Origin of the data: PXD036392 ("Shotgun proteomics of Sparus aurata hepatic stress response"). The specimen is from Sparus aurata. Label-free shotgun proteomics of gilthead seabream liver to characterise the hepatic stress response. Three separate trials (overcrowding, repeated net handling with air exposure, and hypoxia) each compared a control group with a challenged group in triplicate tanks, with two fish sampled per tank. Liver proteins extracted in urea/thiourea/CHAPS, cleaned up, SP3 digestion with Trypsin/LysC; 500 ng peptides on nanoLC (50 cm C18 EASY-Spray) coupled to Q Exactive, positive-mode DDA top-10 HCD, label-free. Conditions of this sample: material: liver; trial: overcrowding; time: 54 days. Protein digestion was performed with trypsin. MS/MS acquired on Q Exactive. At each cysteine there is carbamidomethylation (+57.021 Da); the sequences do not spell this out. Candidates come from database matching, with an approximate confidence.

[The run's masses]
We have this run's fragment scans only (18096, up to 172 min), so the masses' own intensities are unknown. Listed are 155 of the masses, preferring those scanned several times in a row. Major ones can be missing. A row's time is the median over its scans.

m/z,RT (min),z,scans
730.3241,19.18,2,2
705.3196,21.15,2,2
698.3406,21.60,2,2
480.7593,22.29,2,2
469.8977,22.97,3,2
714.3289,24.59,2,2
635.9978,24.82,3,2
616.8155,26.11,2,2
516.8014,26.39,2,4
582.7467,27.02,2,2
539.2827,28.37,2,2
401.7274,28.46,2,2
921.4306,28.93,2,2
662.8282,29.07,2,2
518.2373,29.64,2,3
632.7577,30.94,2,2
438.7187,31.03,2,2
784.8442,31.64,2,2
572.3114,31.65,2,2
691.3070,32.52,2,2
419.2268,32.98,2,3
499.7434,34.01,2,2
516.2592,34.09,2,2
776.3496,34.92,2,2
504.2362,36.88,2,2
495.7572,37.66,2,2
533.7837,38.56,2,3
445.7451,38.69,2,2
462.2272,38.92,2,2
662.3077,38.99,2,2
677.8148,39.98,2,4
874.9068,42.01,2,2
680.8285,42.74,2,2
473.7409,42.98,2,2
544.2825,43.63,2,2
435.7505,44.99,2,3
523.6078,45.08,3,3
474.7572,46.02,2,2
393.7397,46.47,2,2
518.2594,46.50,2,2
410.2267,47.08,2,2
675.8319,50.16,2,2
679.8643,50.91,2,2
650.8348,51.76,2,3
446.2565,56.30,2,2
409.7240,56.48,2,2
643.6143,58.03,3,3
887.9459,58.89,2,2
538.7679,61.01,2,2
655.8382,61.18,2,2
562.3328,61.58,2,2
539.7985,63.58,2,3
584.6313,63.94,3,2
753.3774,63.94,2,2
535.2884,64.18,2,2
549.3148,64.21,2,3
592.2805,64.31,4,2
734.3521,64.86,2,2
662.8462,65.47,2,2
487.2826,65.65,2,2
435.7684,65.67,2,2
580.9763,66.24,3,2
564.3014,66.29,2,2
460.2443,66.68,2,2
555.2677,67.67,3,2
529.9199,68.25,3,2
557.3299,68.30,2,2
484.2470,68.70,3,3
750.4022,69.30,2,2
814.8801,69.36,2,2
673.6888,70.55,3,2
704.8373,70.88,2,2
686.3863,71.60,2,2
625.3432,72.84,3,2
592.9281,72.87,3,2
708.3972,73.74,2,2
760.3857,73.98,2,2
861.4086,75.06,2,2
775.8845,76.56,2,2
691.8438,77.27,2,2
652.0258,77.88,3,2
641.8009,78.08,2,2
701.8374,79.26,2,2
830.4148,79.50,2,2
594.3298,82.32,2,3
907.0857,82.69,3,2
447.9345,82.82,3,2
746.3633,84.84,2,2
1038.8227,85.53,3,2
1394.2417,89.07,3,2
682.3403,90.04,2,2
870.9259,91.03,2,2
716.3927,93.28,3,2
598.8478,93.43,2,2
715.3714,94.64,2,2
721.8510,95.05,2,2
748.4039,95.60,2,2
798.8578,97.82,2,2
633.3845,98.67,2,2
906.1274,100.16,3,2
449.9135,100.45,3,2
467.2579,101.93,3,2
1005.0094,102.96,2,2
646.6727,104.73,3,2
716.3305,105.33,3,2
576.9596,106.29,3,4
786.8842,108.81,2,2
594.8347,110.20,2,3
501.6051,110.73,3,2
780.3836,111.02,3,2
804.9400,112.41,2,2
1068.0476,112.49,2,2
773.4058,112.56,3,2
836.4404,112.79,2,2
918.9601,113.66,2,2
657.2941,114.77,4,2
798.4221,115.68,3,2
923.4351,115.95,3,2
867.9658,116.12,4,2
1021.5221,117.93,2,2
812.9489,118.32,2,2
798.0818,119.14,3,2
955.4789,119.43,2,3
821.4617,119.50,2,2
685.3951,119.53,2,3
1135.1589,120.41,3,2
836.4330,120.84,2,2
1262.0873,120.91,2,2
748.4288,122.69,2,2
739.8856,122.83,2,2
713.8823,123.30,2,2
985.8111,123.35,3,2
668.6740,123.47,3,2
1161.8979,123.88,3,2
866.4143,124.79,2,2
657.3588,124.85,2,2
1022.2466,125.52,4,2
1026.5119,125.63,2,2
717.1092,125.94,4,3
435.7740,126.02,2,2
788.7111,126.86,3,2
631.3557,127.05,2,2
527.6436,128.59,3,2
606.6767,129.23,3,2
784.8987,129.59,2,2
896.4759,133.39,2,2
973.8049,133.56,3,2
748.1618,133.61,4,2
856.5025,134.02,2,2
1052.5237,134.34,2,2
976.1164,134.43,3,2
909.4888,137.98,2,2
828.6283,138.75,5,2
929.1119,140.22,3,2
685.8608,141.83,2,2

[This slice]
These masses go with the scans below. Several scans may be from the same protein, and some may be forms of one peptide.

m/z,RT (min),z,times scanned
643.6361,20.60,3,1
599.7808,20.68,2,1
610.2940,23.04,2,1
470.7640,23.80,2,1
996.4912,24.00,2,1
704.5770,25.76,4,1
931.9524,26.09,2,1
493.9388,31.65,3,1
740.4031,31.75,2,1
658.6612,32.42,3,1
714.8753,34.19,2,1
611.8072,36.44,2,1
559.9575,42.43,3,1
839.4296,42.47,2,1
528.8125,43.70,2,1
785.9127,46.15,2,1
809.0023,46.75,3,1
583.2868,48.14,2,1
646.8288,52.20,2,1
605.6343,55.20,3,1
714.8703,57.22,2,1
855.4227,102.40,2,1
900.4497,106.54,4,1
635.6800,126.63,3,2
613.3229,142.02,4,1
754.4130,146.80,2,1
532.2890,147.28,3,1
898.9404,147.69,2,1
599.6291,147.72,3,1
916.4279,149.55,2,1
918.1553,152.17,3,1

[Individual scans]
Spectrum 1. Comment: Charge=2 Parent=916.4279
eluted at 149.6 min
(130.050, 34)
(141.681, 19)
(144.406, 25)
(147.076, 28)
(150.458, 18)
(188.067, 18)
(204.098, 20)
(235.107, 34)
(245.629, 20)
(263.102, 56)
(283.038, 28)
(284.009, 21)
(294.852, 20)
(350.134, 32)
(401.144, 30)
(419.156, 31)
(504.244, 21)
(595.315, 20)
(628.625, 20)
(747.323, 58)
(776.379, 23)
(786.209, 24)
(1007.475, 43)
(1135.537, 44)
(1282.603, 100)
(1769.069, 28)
Plausible peptides:
- DFSSIFQFLREEEGQ (prob. 99%)
Source protein: 3-hydroxyisobutyrate dehydrogenase (hibadha, A0A671Y5D6)
Fragment matches: 130.050 y1-NH3; 147.076 y1; 204.098 y2; 235.107 a2; 263.102 b2; 350.134 b3; 419.156 b4-H2O; 504.244 y8 2+; 747.323 y6; 776.379 y13-H2O 2+; 1007.475 y8; 1135.537 y9; 1282.603 y10

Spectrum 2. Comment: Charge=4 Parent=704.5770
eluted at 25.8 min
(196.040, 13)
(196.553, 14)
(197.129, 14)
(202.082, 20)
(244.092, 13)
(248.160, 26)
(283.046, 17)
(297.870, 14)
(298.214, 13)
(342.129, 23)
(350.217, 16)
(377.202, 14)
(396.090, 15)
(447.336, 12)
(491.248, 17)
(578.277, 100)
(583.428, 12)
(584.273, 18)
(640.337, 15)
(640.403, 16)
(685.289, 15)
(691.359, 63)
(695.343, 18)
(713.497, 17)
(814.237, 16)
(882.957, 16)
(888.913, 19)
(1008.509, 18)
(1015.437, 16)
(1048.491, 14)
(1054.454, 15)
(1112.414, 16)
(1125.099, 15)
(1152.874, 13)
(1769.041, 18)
Plausible peptides:
- VLHQGDETKPEDTETSNNEISNETK (prob. 90%)
Source protein: MIA SH3 domain ER export factor 2 (mia2, A0A671XAK7)
Fragment matches: 202.082 int SN; 244.092 int NE; 248.160 y2; 342.129 int PED; 350.217 b3; 377.202 y3; 491.248 y4; 578.277 y5; 691.359 y6; 1008.509 b9; 1048.491 y9; 1054.454 b19-NH3 2+

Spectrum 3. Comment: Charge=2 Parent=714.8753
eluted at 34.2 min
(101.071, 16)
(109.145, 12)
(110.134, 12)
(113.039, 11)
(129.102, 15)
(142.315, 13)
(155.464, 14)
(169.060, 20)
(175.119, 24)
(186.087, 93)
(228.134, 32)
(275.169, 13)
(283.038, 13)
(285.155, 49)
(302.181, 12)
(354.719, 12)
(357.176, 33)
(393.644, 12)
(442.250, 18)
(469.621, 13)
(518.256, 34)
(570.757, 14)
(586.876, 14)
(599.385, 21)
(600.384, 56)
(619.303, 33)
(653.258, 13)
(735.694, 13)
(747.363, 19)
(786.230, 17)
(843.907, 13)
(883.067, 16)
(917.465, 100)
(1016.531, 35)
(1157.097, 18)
Plausible peptides:
- ANVQVGLQTGQGEK (prob. 99%)
Source protein: Sugar phosphate phosphatase (ARMT1, A0A671VN35)
Fragment matches: 101.071 imm Q; 129.102 y1-H2O; 169.060 b2-NH3; 186.087 b2; 228.134 int VQ; 285.155 b3; 518.256 y5; 619.303 y6; 747.363 y7; 917.465 y9; 1016.531 y10

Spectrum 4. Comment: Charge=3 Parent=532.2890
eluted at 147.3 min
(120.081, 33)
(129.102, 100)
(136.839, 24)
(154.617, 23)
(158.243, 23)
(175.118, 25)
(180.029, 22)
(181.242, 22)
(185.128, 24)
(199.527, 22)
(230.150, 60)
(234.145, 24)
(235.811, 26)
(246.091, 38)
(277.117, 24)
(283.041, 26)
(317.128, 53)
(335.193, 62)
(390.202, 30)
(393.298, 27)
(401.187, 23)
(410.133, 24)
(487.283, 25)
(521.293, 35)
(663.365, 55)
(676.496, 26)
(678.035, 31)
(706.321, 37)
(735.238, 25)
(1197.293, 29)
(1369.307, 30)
Plausible peptides:
- MNAIFEIIAASVTKS (prob. 99%)
Source protein: Apolipoprotein A-I (apoa1, O42175)
Fragment matches: 120.081 imm F; 234.145 y2; 246.091 b2; 317.128 b3; 335.193 y3; 390.202 int IFE; 521.293 y5; 663.365 y7; 706.321 b6

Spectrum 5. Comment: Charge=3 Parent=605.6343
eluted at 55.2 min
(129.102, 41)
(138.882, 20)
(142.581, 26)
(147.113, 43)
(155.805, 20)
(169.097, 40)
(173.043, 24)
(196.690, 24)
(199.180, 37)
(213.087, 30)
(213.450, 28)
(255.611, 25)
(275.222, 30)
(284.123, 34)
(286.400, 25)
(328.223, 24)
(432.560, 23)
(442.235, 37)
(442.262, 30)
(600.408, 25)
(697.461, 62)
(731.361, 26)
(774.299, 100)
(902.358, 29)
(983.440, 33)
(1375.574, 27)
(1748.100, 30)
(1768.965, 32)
Plausible peptides:
- DDRGSGADAGDTPAVLAVK (prob. 90%)
Source protein: Delta-aminolevulinic acid dehydratase (ALAD, A0A671XVW2)
Fragment matches: 129.102 y1-H2O; 147.113 y1; 600.408 y6; 697.461 y7; 774.299 b8; 902.358 b10

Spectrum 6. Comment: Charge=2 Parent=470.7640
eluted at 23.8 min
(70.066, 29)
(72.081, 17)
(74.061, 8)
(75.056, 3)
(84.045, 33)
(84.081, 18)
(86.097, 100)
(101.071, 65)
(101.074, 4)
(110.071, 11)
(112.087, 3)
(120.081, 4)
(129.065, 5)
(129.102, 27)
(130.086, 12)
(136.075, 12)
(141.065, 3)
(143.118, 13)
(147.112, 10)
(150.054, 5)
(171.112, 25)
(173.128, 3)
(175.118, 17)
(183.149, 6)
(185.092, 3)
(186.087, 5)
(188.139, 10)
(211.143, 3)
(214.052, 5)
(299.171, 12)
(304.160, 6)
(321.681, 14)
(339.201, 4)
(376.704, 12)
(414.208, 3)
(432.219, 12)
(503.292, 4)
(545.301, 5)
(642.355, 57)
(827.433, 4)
Plausible peptides:
- LGQPIQER (prob. 99%)
Source protein: Heat shock protein 4b (HSPA4, A0A671WZW0)
Fragment matches: 70.066 imm P; 84.045 imm E-H2O; 86.097 imm L/I; 101.071 imm Q; 112.087 imm R-NH3; 143.118 a2; 171.112 b2; 175.118 y1; 183.149 int PI-CO; 186.087 int GQ; 211.143 int PI; 299.171 b3; 304.160 y2; 321.681 y5 2+; 339.201 int QPI; 376.704 y6-H2O 2+; 414.208 y3-H2O; 432.219 y3; 545.301 y4; 642.355 y5; 827.433 y7

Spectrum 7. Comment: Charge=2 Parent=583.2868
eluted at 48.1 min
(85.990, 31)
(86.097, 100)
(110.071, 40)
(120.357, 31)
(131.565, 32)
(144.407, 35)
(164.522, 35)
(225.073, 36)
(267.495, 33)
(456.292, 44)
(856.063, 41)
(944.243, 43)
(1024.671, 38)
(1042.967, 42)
Plausible peptides:
- ITCGYDLPAR (prob. 60%)
- other (prob. 40%)
Source protein: Mono-ADP ribosylhydrolase 2 (macrod2, A0A671YPJ0), if the peptide is right
Fragment matches: 86.097 imm L/I; 456.292 y4

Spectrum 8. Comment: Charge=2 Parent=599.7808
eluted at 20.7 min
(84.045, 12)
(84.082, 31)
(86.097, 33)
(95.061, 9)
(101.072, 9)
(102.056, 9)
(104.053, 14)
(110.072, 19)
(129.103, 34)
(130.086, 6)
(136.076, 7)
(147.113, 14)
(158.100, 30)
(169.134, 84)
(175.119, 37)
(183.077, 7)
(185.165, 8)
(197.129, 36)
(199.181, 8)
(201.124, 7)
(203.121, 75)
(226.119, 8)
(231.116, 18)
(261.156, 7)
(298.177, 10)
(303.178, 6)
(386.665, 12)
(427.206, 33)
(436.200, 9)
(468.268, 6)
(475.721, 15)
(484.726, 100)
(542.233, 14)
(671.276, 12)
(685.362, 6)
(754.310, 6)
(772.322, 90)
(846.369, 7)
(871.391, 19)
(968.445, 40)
Plausible peptides:
- MVPVTEDHDR (prob. 99%)
Source protein: Biliverdin reductase B (BLVRB, A0A671VDX8)
Fragment matches: 84.045 imm E-H2O; 102.056 imm E; 104.053 imm M; 110.072 imm H; 169.134 int VP-CO; 175.119 y1; 197.129 int VP; 201.124 int VT; 203.121 a2; 231.116 b2; 298.177 int PVT; 386.665 y6 2+; 427.206 y3; 436.200 y7 2+; 475.721 y8-H2O 2+; 484.726 y8 2+; 542.233 y4; 671.276 y5; 754.310 y6-H2O; 772.322 y6; 871.391 y7; 968.445 y8

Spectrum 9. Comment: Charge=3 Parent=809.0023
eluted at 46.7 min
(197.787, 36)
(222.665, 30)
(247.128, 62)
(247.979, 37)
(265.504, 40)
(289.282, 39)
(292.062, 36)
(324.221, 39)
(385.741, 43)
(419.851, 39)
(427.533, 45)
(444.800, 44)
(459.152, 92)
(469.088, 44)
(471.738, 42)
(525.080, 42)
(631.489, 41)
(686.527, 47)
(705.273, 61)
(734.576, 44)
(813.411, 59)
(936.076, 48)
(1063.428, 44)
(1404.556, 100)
Plausible peptides:
- GTTENTGNPSSESTDNKPDMDLD (prob. 60%)
- other (prob. 40%)
Source protein: Heat shock protein 4b (HSPA4, A0A671WZW0), if the peptide is right
Fragment matches: 247.128 y2; 705.273 y6

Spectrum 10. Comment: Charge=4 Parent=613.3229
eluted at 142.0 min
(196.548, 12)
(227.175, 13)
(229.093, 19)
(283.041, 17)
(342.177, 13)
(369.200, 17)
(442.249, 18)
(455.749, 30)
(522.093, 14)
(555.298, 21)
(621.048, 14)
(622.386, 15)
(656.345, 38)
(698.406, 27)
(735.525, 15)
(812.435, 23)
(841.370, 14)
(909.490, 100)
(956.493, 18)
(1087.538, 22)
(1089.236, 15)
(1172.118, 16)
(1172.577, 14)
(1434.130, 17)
Plausible peptides:
- KLIEDVEEMLNNLPGVTSVHGR (prob. 90%)
Source protein: 26S proteasome non-ATPase regulatory subunit 13 (PSMD13, A0A671WTY6)
Fragment matches: 227.175 int LI; 229.093 int NN; 342.177 int LNN; 369.200 y3; 555.298 y5; 656.345 y6; 698.406 b6; 812.435 y8; 909.490 y9; 956.493 b8; 1087.538 b9

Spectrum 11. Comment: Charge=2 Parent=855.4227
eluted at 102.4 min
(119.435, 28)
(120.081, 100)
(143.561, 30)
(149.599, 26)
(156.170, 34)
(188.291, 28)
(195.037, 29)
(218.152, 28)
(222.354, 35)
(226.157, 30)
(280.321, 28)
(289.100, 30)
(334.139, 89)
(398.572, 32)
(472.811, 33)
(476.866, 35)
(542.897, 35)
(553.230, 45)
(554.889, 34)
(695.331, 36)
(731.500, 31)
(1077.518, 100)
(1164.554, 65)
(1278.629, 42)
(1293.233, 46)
Plausible peptides:
- EGFVLSPVEGTQGDFK (prob. 90%)
Source protein: NODAL modulator 1 (NOMO2, A0A671U6Y2)
Fragment matches: 120.081 imm F; 334.139 b3; 695.331 y6; 1077.518 y10; 1164.554 y11

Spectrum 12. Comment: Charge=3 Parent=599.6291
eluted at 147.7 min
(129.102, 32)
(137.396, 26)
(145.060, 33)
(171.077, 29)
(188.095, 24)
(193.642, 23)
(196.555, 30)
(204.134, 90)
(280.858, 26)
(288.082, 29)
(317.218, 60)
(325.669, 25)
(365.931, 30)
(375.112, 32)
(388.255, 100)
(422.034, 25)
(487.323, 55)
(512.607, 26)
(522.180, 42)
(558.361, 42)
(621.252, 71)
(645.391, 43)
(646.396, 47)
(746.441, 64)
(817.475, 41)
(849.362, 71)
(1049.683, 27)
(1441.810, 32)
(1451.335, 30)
Plausible peptides:
- DGDSFVLDMATSAVALGK (prob. 99%)
Source protein: Uncharacterized oxidoreductase YjmC-like (LOC115587339, A0A671UD72)
Fragment matches: 129.102 y1-H2O; 145.060 a2; 204.134 y2; 288.082 b3; 317.218 y3; 375.112 b4; 388.255 y4; 487.323 y5; 522.180 b5; 558.361 y6; 621.252 b6; 645.391 y7; 746.441 y8; 817.475 y9; 849.362 b8

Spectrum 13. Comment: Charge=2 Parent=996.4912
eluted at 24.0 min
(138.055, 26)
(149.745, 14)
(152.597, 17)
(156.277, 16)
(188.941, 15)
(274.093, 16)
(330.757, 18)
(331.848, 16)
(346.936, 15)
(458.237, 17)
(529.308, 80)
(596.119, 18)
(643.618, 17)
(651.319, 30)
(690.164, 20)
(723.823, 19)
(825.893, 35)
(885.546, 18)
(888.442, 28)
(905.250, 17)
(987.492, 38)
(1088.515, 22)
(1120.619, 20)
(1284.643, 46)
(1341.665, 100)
Plausible peptides:
- KVN(+0.98)GNHGPVAETEEPVTGR (prob. 70%)
- KVNGN(+0.98)HGPVAETEEPVTGR (prob. 20%)
Source protein: Phenylalanine-4-hydroxylase (PAH, A0A671WT04)
Fragment matches under the best match: 529.308 y5; 651.319 b6; 723.823 b14-NH3 2+; 888.442 y8; 987.492 parent-H2O 2+; 1088.515 y10; 1284.643 y12; 1341.665 y13

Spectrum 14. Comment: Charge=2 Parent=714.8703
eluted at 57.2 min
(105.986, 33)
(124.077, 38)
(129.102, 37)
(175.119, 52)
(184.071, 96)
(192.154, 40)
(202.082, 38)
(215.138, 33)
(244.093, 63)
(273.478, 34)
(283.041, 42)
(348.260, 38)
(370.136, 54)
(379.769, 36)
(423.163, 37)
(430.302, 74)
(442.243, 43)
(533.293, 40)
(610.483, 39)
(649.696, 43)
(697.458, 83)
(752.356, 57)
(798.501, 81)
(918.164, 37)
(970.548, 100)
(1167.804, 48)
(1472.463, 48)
Plausible peptides:
- GSGADAGDTPAVLAVK (prob. 90%)
Source protein: Delta-aminolevulinic acid dehydratase (ALAD, A0A671XVW2)
Fragment matches: 129.102 y1-H2O; 184.071 b3-H2O; 202.082 b3; 244.093 int GAD; 370.136 b5-H2O; 430.302 y4; 697.458 y7; 798.501 y8; 970.548 y10

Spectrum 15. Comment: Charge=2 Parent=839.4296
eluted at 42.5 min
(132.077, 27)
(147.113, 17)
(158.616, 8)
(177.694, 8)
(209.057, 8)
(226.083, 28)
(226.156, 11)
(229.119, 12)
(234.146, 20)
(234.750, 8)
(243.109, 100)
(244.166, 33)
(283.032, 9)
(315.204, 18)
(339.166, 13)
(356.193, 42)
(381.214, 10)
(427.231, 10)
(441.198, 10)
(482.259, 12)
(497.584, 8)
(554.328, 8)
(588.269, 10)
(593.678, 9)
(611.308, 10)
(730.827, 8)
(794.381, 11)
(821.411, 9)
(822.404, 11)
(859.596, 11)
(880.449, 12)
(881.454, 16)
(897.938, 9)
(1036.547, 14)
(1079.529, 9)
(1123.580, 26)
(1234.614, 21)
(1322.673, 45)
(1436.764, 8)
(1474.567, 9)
Plausible peptides:
- NQIAQSGVHVDVDAPK (prob. 99%)
Source protein: Keratin 18a, tandem duplicate 1 (LOC115585319, A0A671U6B7) (or a close relative)
Fragment matches: 147.113 y1; 226.083 b2-NH3; 226.156 y2-H2O; 243.109 b2; 244.166 y2; 315.204 y3; 339.166 b3-NH3; 356.193 b3; 427.231 b4; 880.449 y8; 1036.547 y10; 1123.580 y11; 1234.614 y12-NH3; 1322.673 y13

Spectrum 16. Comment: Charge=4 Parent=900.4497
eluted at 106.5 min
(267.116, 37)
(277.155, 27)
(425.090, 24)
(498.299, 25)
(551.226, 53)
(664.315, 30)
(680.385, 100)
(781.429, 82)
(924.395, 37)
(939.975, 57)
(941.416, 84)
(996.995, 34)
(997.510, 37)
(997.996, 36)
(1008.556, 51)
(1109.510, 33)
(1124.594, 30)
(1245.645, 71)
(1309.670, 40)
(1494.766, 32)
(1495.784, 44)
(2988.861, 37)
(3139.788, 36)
Plausible peptides: no peptide assigned

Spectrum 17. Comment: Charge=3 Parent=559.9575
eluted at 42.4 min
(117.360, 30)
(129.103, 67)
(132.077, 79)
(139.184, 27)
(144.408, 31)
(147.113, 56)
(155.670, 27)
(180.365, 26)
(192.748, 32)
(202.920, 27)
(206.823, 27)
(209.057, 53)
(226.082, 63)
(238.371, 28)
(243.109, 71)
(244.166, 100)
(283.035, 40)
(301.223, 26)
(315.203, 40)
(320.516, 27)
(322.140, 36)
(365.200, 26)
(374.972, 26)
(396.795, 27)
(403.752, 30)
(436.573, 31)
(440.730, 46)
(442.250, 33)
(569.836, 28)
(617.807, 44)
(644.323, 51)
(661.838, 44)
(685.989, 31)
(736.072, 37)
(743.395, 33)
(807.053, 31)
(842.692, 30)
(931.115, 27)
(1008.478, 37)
Same neutral mass as scan 15, in a different charge state and at about the same time. The peaks in common include scan 15's b2, y1, y2 and y3.
Plausible peptides:
- NQIAQSGVHVDVDAPK (prob. 99%)
Source protein: Keratin 18a, tandem duplicate 1 (LOC115585319, A0A671U6B7) (or a close relative)
Fragment matches: 129.103 y1-H2O; 147.113 y1; 226.082 b2-NH3; 243.109 b2; 244.166 y2; 315.203 y3; 440.730 y8 2+; 617.807 y12-NH3 2+; 644.323 y6; 661.838 y13 2+; 743.395 y7

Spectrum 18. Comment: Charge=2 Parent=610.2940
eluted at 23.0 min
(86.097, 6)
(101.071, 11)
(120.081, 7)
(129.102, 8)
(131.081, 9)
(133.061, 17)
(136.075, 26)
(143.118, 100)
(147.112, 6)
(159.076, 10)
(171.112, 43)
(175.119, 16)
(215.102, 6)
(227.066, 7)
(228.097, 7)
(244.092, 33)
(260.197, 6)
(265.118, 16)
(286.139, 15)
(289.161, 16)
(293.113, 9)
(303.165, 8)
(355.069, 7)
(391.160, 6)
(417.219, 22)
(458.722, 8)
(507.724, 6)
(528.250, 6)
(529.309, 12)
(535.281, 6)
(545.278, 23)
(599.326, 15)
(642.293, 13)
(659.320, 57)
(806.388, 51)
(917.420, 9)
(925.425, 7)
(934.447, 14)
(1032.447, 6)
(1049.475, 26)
Plausible peptides:
- AVDQFNQQNR (prob. 99%)
Source protein: Xanthine dehydrogenase/oxidase (LOC115577014, A0A671YSL1)
Fragment matches: 101.071 imm Q; 120.081 imm F; 143.118 a2; 171.112 b2; 175.119 y1; 215.102 int VD; 244.092 int DQ; 286.139 b3; 289.161 y2; 391.160 int DQF; 417.219 y3; 528.250 y4-NH3; 545.278 y4; 642.293 y5-NH3; 659.320 y5; 806.388 y6; 917.420 y7-NH3; 934.447 y7; 1032.447 y8-NH3; 1049.475 y8

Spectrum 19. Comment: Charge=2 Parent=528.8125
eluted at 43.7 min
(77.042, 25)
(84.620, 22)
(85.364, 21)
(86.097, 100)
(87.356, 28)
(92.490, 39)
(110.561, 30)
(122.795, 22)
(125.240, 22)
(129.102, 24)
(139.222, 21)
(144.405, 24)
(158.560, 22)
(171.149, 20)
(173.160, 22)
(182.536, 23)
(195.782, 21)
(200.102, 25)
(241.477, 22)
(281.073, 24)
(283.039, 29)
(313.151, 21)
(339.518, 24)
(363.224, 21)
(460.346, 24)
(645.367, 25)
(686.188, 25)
Plausible peptides:
- GAALVTAVAQR (prob. 60%)
- other (prob. 40%)
Source protein: hexokinase (HKDC1, A0A671YNT2), if the peptide is right
Fragment matches: 86.097 imm L/I; 200.102 b3; 645.367 y6

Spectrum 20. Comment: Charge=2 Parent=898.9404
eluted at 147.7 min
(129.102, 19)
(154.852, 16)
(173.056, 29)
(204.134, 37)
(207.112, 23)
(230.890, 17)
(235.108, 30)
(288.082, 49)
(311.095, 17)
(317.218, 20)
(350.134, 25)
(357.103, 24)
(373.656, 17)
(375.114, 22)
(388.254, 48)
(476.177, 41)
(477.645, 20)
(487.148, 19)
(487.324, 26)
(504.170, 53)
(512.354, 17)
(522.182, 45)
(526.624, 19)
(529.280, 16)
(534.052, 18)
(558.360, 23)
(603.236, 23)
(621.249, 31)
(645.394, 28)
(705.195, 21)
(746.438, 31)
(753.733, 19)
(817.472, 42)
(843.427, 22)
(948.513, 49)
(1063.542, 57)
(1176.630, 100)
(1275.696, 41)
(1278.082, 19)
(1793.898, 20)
Same neutral mass as scan 12, in a different charge state and at about the same time. Shared peaks include scan 12's y2, y3, y4, y5, y6, y7, y8 and y9.
Plausible peptides:
- DGDSFVLDMATSAVALGK (prob. 99%)
Source protein: Uncharacterized oxidoreductase YjmC-like (LOC115587339, A0A671UD72)
Fragment matches: 129.102 y1-H2O; 173.056 b2; 204.134 y2; 207.112 int SF-CO; 235.108 int SF; 288.082 b3; 317.218 y3; 350.134 int DSF; 357.103 b4-H2O; 375.114 b4; 388.254 y4; 487.324 y5; 504.170 b5-H2O; 522.182 b5; 558.360 y6; 603.236 b6-H2O; 621.249 b6; 645.394 y7; 746.438 y8; 817.472 y9; 948.513 y10; 1063.542 y11; 1176.630 y12; 1275.696 y13

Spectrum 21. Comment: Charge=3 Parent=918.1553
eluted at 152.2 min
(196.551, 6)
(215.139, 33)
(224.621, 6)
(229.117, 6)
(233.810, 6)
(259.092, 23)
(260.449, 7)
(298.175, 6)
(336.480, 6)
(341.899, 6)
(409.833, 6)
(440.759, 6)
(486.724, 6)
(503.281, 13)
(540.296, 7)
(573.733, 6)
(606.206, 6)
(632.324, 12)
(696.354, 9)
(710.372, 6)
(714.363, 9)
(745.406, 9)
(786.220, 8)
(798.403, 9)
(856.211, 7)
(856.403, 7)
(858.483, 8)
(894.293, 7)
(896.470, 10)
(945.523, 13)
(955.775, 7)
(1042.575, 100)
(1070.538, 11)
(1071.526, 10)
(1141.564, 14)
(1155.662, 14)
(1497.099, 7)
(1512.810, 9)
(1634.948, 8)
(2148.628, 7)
Plausible peptides:
- TLVAAEELQDAVEEVLPSLLEEQVK (prob. 99%)
Source protein: long-chain-fatty-acid--CoA ligase (LOC115587047, A0A671VXI1)
Fragment matches: 215.139 b2; 229.117 int VE; 259.092 int EE; 298.175 int LPS; 503.281 y4; 632.324 y5; 696.354 b7-H2O; 714.363 b7; 745.406 y6; 858.483 y7; 945.523 y8; 1042.575 y9; 1070.538 b10; 1141.564 b11; 1155.662 y10; 1512.810 y13

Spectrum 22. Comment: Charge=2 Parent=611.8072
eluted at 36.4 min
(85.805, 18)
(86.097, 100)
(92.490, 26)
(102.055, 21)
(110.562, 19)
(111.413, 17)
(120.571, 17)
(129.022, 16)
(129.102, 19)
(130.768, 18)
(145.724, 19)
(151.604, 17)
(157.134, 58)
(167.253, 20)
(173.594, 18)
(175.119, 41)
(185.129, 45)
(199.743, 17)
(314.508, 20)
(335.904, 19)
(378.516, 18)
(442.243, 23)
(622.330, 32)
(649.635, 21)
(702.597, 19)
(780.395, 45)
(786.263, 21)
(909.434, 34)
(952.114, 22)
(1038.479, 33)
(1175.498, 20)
Plausible peptides:
- LAEESANAYVR (prob. 99%)
Source protein: Phosphoinositide phospholipase C (PLCD1, A0A671YCM3)
Fragment matches: 86.097 imm L/I; 102.055 imm E; 157.134 a2; 175.119 y1; 185.129 b2; 622.330 y5; 780.395 y7; 909.434 y8; 1038.479 y9

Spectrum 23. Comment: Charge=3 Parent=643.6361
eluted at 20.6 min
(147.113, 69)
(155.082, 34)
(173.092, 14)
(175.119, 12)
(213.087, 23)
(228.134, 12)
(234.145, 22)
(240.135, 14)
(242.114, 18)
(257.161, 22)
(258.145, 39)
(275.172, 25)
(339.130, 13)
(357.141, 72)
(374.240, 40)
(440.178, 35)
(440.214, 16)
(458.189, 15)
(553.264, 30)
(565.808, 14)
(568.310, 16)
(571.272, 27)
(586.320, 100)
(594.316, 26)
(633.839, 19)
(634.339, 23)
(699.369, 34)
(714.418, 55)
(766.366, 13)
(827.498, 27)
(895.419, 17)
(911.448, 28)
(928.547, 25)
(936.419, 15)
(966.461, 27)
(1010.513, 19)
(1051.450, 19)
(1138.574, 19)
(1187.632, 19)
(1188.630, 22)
Plausible peptides:
- ANGHASINIDTNKDDTDK (prob. 60%)
- other (prob. 40%)
Source protein: Solute carrier organic anion transporter family member (LOC115595510, A0A671Y4N4), if the peptide is right
Fragment matches: 147.113 y1; 173.092 y3-H2O 2+; 766.366 y14-H2O 2+; 936.419 y8; 1051.450 y9

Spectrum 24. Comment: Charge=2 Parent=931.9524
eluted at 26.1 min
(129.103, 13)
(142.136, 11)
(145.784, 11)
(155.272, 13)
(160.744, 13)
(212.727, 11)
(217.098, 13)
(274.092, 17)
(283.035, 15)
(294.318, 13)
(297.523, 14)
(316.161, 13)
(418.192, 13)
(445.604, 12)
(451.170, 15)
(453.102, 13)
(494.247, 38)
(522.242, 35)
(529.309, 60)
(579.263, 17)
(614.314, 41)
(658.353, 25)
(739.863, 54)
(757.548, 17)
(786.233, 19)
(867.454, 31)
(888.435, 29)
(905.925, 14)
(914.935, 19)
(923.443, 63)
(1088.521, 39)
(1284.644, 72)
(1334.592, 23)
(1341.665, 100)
Plausible peptides:
- VNGNHGPVAETEEPVTGR (prob. 90%)
Source protein: Phenylalanine-4-hydroxylase (PAH, A0A671WT04)
Fragment matches: 316.161 y3-NH3; 494.247 a5; 522.242 b5; 529.309 y5; 579.263 b6; 658.353 y6; 739.863 y14 2+; 888.435 y8; 923.443 parent-NH3 2+; 1088.521 y10; 1284.644 y12; 1334.592 b13; 1341.665 y13

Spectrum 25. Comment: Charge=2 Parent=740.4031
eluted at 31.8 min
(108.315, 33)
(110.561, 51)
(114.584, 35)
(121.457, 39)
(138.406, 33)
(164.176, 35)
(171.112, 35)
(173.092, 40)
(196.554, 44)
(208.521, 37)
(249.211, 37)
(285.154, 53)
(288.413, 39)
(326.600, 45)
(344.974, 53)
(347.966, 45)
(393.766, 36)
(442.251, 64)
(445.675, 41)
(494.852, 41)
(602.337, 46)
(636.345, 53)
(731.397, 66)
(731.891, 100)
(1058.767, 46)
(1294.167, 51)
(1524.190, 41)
Plausible peptides:
- GINLTHIESRPSR (prob. 90%)
Source protein: Phenylalanine-4-hydroxylase (PAH, A0A671WT04)
Fragment matches: 171.112 b2; 285.154 b3; 602.337 y5; 636.345 b6; 731.397 parent-H2O 2+; 731.891 parent-NH3 2+

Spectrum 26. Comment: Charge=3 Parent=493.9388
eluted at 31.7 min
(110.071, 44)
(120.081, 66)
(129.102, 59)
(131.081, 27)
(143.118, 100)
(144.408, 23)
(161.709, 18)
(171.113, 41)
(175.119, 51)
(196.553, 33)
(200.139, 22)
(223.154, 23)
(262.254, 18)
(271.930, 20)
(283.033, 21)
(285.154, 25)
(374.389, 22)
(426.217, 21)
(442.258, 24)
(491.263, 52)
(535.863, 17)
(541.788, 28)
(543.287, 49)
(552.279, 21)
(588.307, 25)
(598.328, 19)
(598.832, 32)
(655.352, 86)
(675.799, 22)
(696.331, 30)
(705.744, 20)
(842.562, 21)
Plausible peptides:
- GINLTHIESRPSR (prob. 90%)
Source protein: Phenylalanine-4-hydroxylase (PAH, A0A671WT04)
Fragment matches: 110.071 imm H; 143.118 a2; 171.113 b2; 175.119 y1; 285.154 b3; 491.263 y8 2+; 541.788 y9 2+; 598.328 y10 2+; 655.352 y11 2+

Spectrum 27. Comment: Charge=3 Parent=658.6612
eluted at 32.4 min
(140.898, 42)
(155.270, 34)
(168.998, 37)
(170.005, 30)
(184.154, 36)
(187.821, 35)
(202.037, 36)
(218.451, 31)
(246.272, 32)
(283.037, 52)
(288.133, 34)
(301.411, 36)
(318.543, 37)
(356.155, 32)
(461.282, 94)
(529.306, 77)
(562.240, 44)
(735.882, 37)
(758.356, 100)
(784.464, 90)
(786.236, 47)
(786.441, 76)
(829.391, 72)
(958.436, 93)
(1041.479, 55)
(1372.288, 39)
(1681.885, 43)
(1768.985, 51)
Plausible peptides:
- VN(-17.03)GNHGPVAETEEPVTGRK (prob. 20%)
- VNGN(-17.03)HGPVAETEEPVTGRK (prob. 20%)
- other (prob. 60%)
The fragments leave the site open.
Source protein: Phenylalanine-4-hydroxylase (PAH, A0A671WT04), if the peptide is right
Fragment matches under the best match: 461.282 y4; 562.240 b6; 758.356 b8; 786.441 y7; 829.391 b9; 958.436 b10; 1041.479 b11-H2O

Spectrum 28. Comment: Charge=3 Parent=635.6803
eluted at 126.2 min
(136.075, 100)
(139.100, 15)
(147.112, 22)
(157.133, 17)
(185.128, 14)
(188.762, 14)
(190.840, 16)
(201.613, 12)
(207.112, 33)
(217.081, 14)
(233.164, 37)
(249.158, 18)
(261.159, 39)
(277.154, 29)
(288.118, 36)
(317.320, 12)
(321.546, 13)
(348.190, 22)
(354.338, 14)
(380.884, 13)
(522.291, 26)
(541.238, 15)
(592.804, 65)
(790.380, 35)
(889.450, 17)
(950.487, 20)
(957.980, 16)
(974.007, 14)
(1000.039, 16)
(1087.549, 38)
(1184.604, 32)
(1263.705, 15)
Plausible peptides:
- LFYLALPPTVYHDVTR (prob. 90%)
Source protein: Glucose-6-phosphate 1-dehydrogenase (G6PD, A0A671W2T6)
Fragment matches: 136.075 imm Y; 157.133 int LA-CO; 185.128 int LA; 233.164 a2; 249.158 int YL-CO; 261.159 b2; 277.154 int YL; 348.190 int YLA; 592.804 y10 2+; 790.380 y6; 889.450 y7; 1087.549 y9; 1184.604 y10

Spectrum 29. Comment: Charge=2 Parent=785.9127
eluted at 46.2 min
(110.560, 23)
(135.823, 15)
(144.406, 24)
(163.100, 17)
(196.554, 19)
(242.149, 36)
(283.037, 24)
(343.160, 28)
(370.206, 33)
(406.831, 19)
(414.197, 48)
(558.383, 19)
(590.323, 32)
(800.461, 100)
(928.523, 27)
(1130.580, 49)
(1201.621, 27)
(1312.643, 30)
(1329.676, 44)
Plausible peptides:
- AGLQGGSQSTPNTPKK (prob. 60%)
- other (prob. 40%)
Source protein: MAP7 domain-containing protein 2-like (map7d2a, A0A671TQF6), if the peptide is right
Fragment matches: 242.149 b3; 370.206 b4; 414.197 int QSTP; 1201.621 y12; 1312.643 y13-NH3; 1329.676 y13

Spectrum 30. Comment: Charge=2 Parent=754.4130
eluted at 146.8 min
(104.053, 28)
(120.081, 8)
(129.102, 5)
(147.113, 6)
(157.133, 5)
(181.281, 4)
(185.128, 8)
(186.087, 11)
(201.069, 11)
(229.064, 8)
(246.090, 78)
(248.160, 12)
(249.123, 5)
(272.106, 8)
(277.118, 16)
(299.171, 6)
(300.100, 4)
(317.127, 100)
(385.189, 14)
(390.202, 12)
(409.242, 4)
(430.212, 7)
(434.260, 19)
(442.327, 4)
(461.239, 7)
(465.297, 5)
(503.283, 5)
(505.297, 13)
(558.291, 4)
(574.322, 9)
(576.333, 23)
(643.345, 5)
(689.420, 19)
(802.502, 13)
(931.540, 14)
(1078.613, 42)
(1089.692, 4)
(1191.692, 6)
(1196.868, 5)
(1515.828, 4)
Compared with scan 4, the neutral mass is about 87.03 Da lighter. The peaks in common include scan 4's b2 and b3. Shifted by that mass: that scan's y2 to 147.113 (y1 here), y3 to 248.160 (y2 here), y5 to 434.260 (y4 here), y7 to 576.333 (y6 here).
Plausible peptides:
- MNAIFEIIAASVTK (prob. 99%)
Source protein: Apolipoprotein A-I (apoa1, O42175)
Fragment matches: 104.053 imm M; 120.081 imm F; 129.102 y1-H2O; 147.113 y1; 157.133 int AI-CO; 185.128 int AI; 186.087 int NA; 229.064 b2-NH3; 246.090 b2; 248.160 y2; 249.123 int FE-CO; 277.118 int FE; 299.171 int NAI; 300.100 b3-NH3; 317.127 b3; 390.202 int IFE; 430.212 b4; 434.260 y4; 461.239 int AIFE; 503.283 int IFEI; 505.297 y5; 576.333 y6; 689.420 y7; 802.502 y8; 931.540 y9; 1078.613 y10; 1191.692 y11

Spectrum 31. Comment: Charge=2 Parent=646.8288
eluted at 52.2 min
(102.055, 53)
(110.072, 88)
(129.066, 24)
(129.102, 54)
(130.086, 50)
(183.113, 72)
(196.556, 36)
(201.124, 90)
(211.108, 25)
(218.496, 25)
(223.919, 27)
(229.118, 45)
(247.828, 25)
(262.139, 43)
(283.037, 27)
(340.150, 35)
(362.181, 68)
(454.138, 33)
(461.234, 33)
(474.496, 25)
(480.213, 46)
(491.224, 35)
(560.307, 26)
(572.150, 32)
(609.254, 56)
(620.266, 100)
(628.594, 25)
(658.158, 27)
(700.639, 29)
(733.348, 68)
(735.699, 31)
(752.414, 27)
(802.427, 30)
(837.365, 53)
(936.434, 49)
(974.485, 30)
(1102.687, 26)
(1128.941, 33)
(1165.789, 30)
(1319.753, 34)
Plausible peptides:
- (-17.03)-QLHEELVAQDK (prob. 99%)
Source protein: Carnitine O-palmitoyltransferase 2, mitochondrial (CPT2, A0A671UYL3)
Fragment matches: 102.055 imm E; 110.072 imm H; 129.102 y1-H2O; 130.086 y1-NH3; 262.139 y2; 362.181 b3; 461.234 y4; 491.224 b4; 560.307 y5; 620.266 b5; 733.348 b6; 802.427 y7
Likely interfering peptide: EVEVEVESMDK, charge 2, m/z 647.30; its peaks: 229.118 b2; 480.213 y4; 609.254 y5; 837.365 y7; 936.434 y8

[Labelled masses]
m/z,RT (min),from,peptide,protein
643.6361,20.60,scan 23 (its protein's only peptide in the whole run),ANGHASINIDTNKDDTDK (uncertain),"Solute carrier organic anion transporter family member (A0A671Y4N4), if the peptide is right (rests on one peptide)"
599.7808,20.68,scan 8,MVPVTEDHDR,BLVRB
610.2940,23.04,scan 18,AVDQFNQQNR,Xanthine dehydrogenase/oxidase (A0A671YSL1)
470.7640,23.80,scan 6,LGQPIQER,HSPA4
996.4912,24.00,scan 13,KVN(+0.98)GNHGPVAETEEPVTGR (uncertain),PAH
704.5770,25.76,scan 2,VLHQGDETKPEDTETSNNEISNETK,mia2
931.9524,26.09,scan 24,VNGNHGPVAETEEPVTGR,PAH
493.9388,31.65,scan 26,GINLTHIESRPSR,PAH
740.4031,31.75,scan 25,GINLTHIESRPSR,PAH
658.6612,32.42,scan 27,VN(-17.03)GNHGPVAETEEPVTGRK (only a guess),"PAH, if the peptide is right"
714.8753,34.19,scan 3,ANVQVGLQTGQGEK,ARMT1
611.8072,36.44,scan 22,LAEESANAYVR,PLCD1
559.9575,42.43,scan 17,NQIAQSGVHVDVDAPK,"Keratin 18a, tandem duplicate 1 (A0A671U6B7) (or a close relative)"
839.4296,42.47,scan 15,NQIAQSGVHVDVDAPK,"Keratin 18a, tandem duplicate 1 (A0A671U6B7) (or a close relative)"
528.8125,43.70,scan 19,GAALVTAVAQR (uncertain),"HKDC1, if the peptide is right"
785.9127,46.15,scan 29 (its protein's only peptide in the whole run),AGLQGGSQSTPNTPKK (uncertain),"map7d2a, if the peptide is right (rests on one peptide)"
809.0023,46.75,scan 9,GTTENTGNPSSESTDNKPDMDLD (uncertain),"HSPA4, if the peptide is right"
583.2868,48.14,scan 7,ITCGYDLPAR (uncertain),"macrod2, if the peptide is right"
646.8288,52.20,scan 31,(-17.03)-QLHEELVAQDK,CPT2
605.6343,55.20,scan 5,DDRGSGADAGDTPAVLAVK,ALAD
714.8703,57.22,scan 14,GSGADAGDTPAVLAVK,ALAD
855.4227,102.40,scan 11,EGFVLSPVEGTQGDFK,NOMO2
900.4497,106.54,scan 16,no label,-
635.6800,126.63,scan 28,LFYLALPPTVYHDVTR,G6PD
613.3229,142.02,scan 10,KLIEDVEEMLNNLPGVTSVHGR,PSMD13
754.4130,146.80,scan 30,MNAIFEIIAASVTK,apoa1
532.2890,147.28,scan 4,MNAIFEIIAASVTKS,apoa1
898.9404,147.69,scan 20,DGDSFVLDMATSAVALGK,Uncharacterized oxidoreductase YjmC-like (A0A671UD72)
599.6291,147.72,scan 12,DGDSFVLDMATSAVALGK,Uncharacterized oxidoreductase YjmC-like (A0A671UD72)
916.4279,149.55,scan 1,DFSSIFQFLREEEGQ,hibadha
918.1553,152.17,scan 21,TLVAAEELQDAVEEVLPSLLEEQVK,long-chain-fatty-acid--CoA ligase (A0A671VXI1)

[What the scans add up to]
- Scans 4 and 30: 2 peptides of Apolipoprotein A-I (apoa1, O42175). These scans cover residues 246-260 of its 260 residues.
- Scans 5 and 14: 2 peptides of Delta-aminolevulinic acid dehydratase (ALAD, A0A671XVW2). These scans cover residues 105-123 of its 346 residues.
- Scans 13, 24, 25 and 26: 3 peptides of Phenylalanine-4-hydroxylase (PAH, A0A671WT04). These scans cover residues 7-25 and 68-80 of its 467 residues. Scan 27 may belong here too.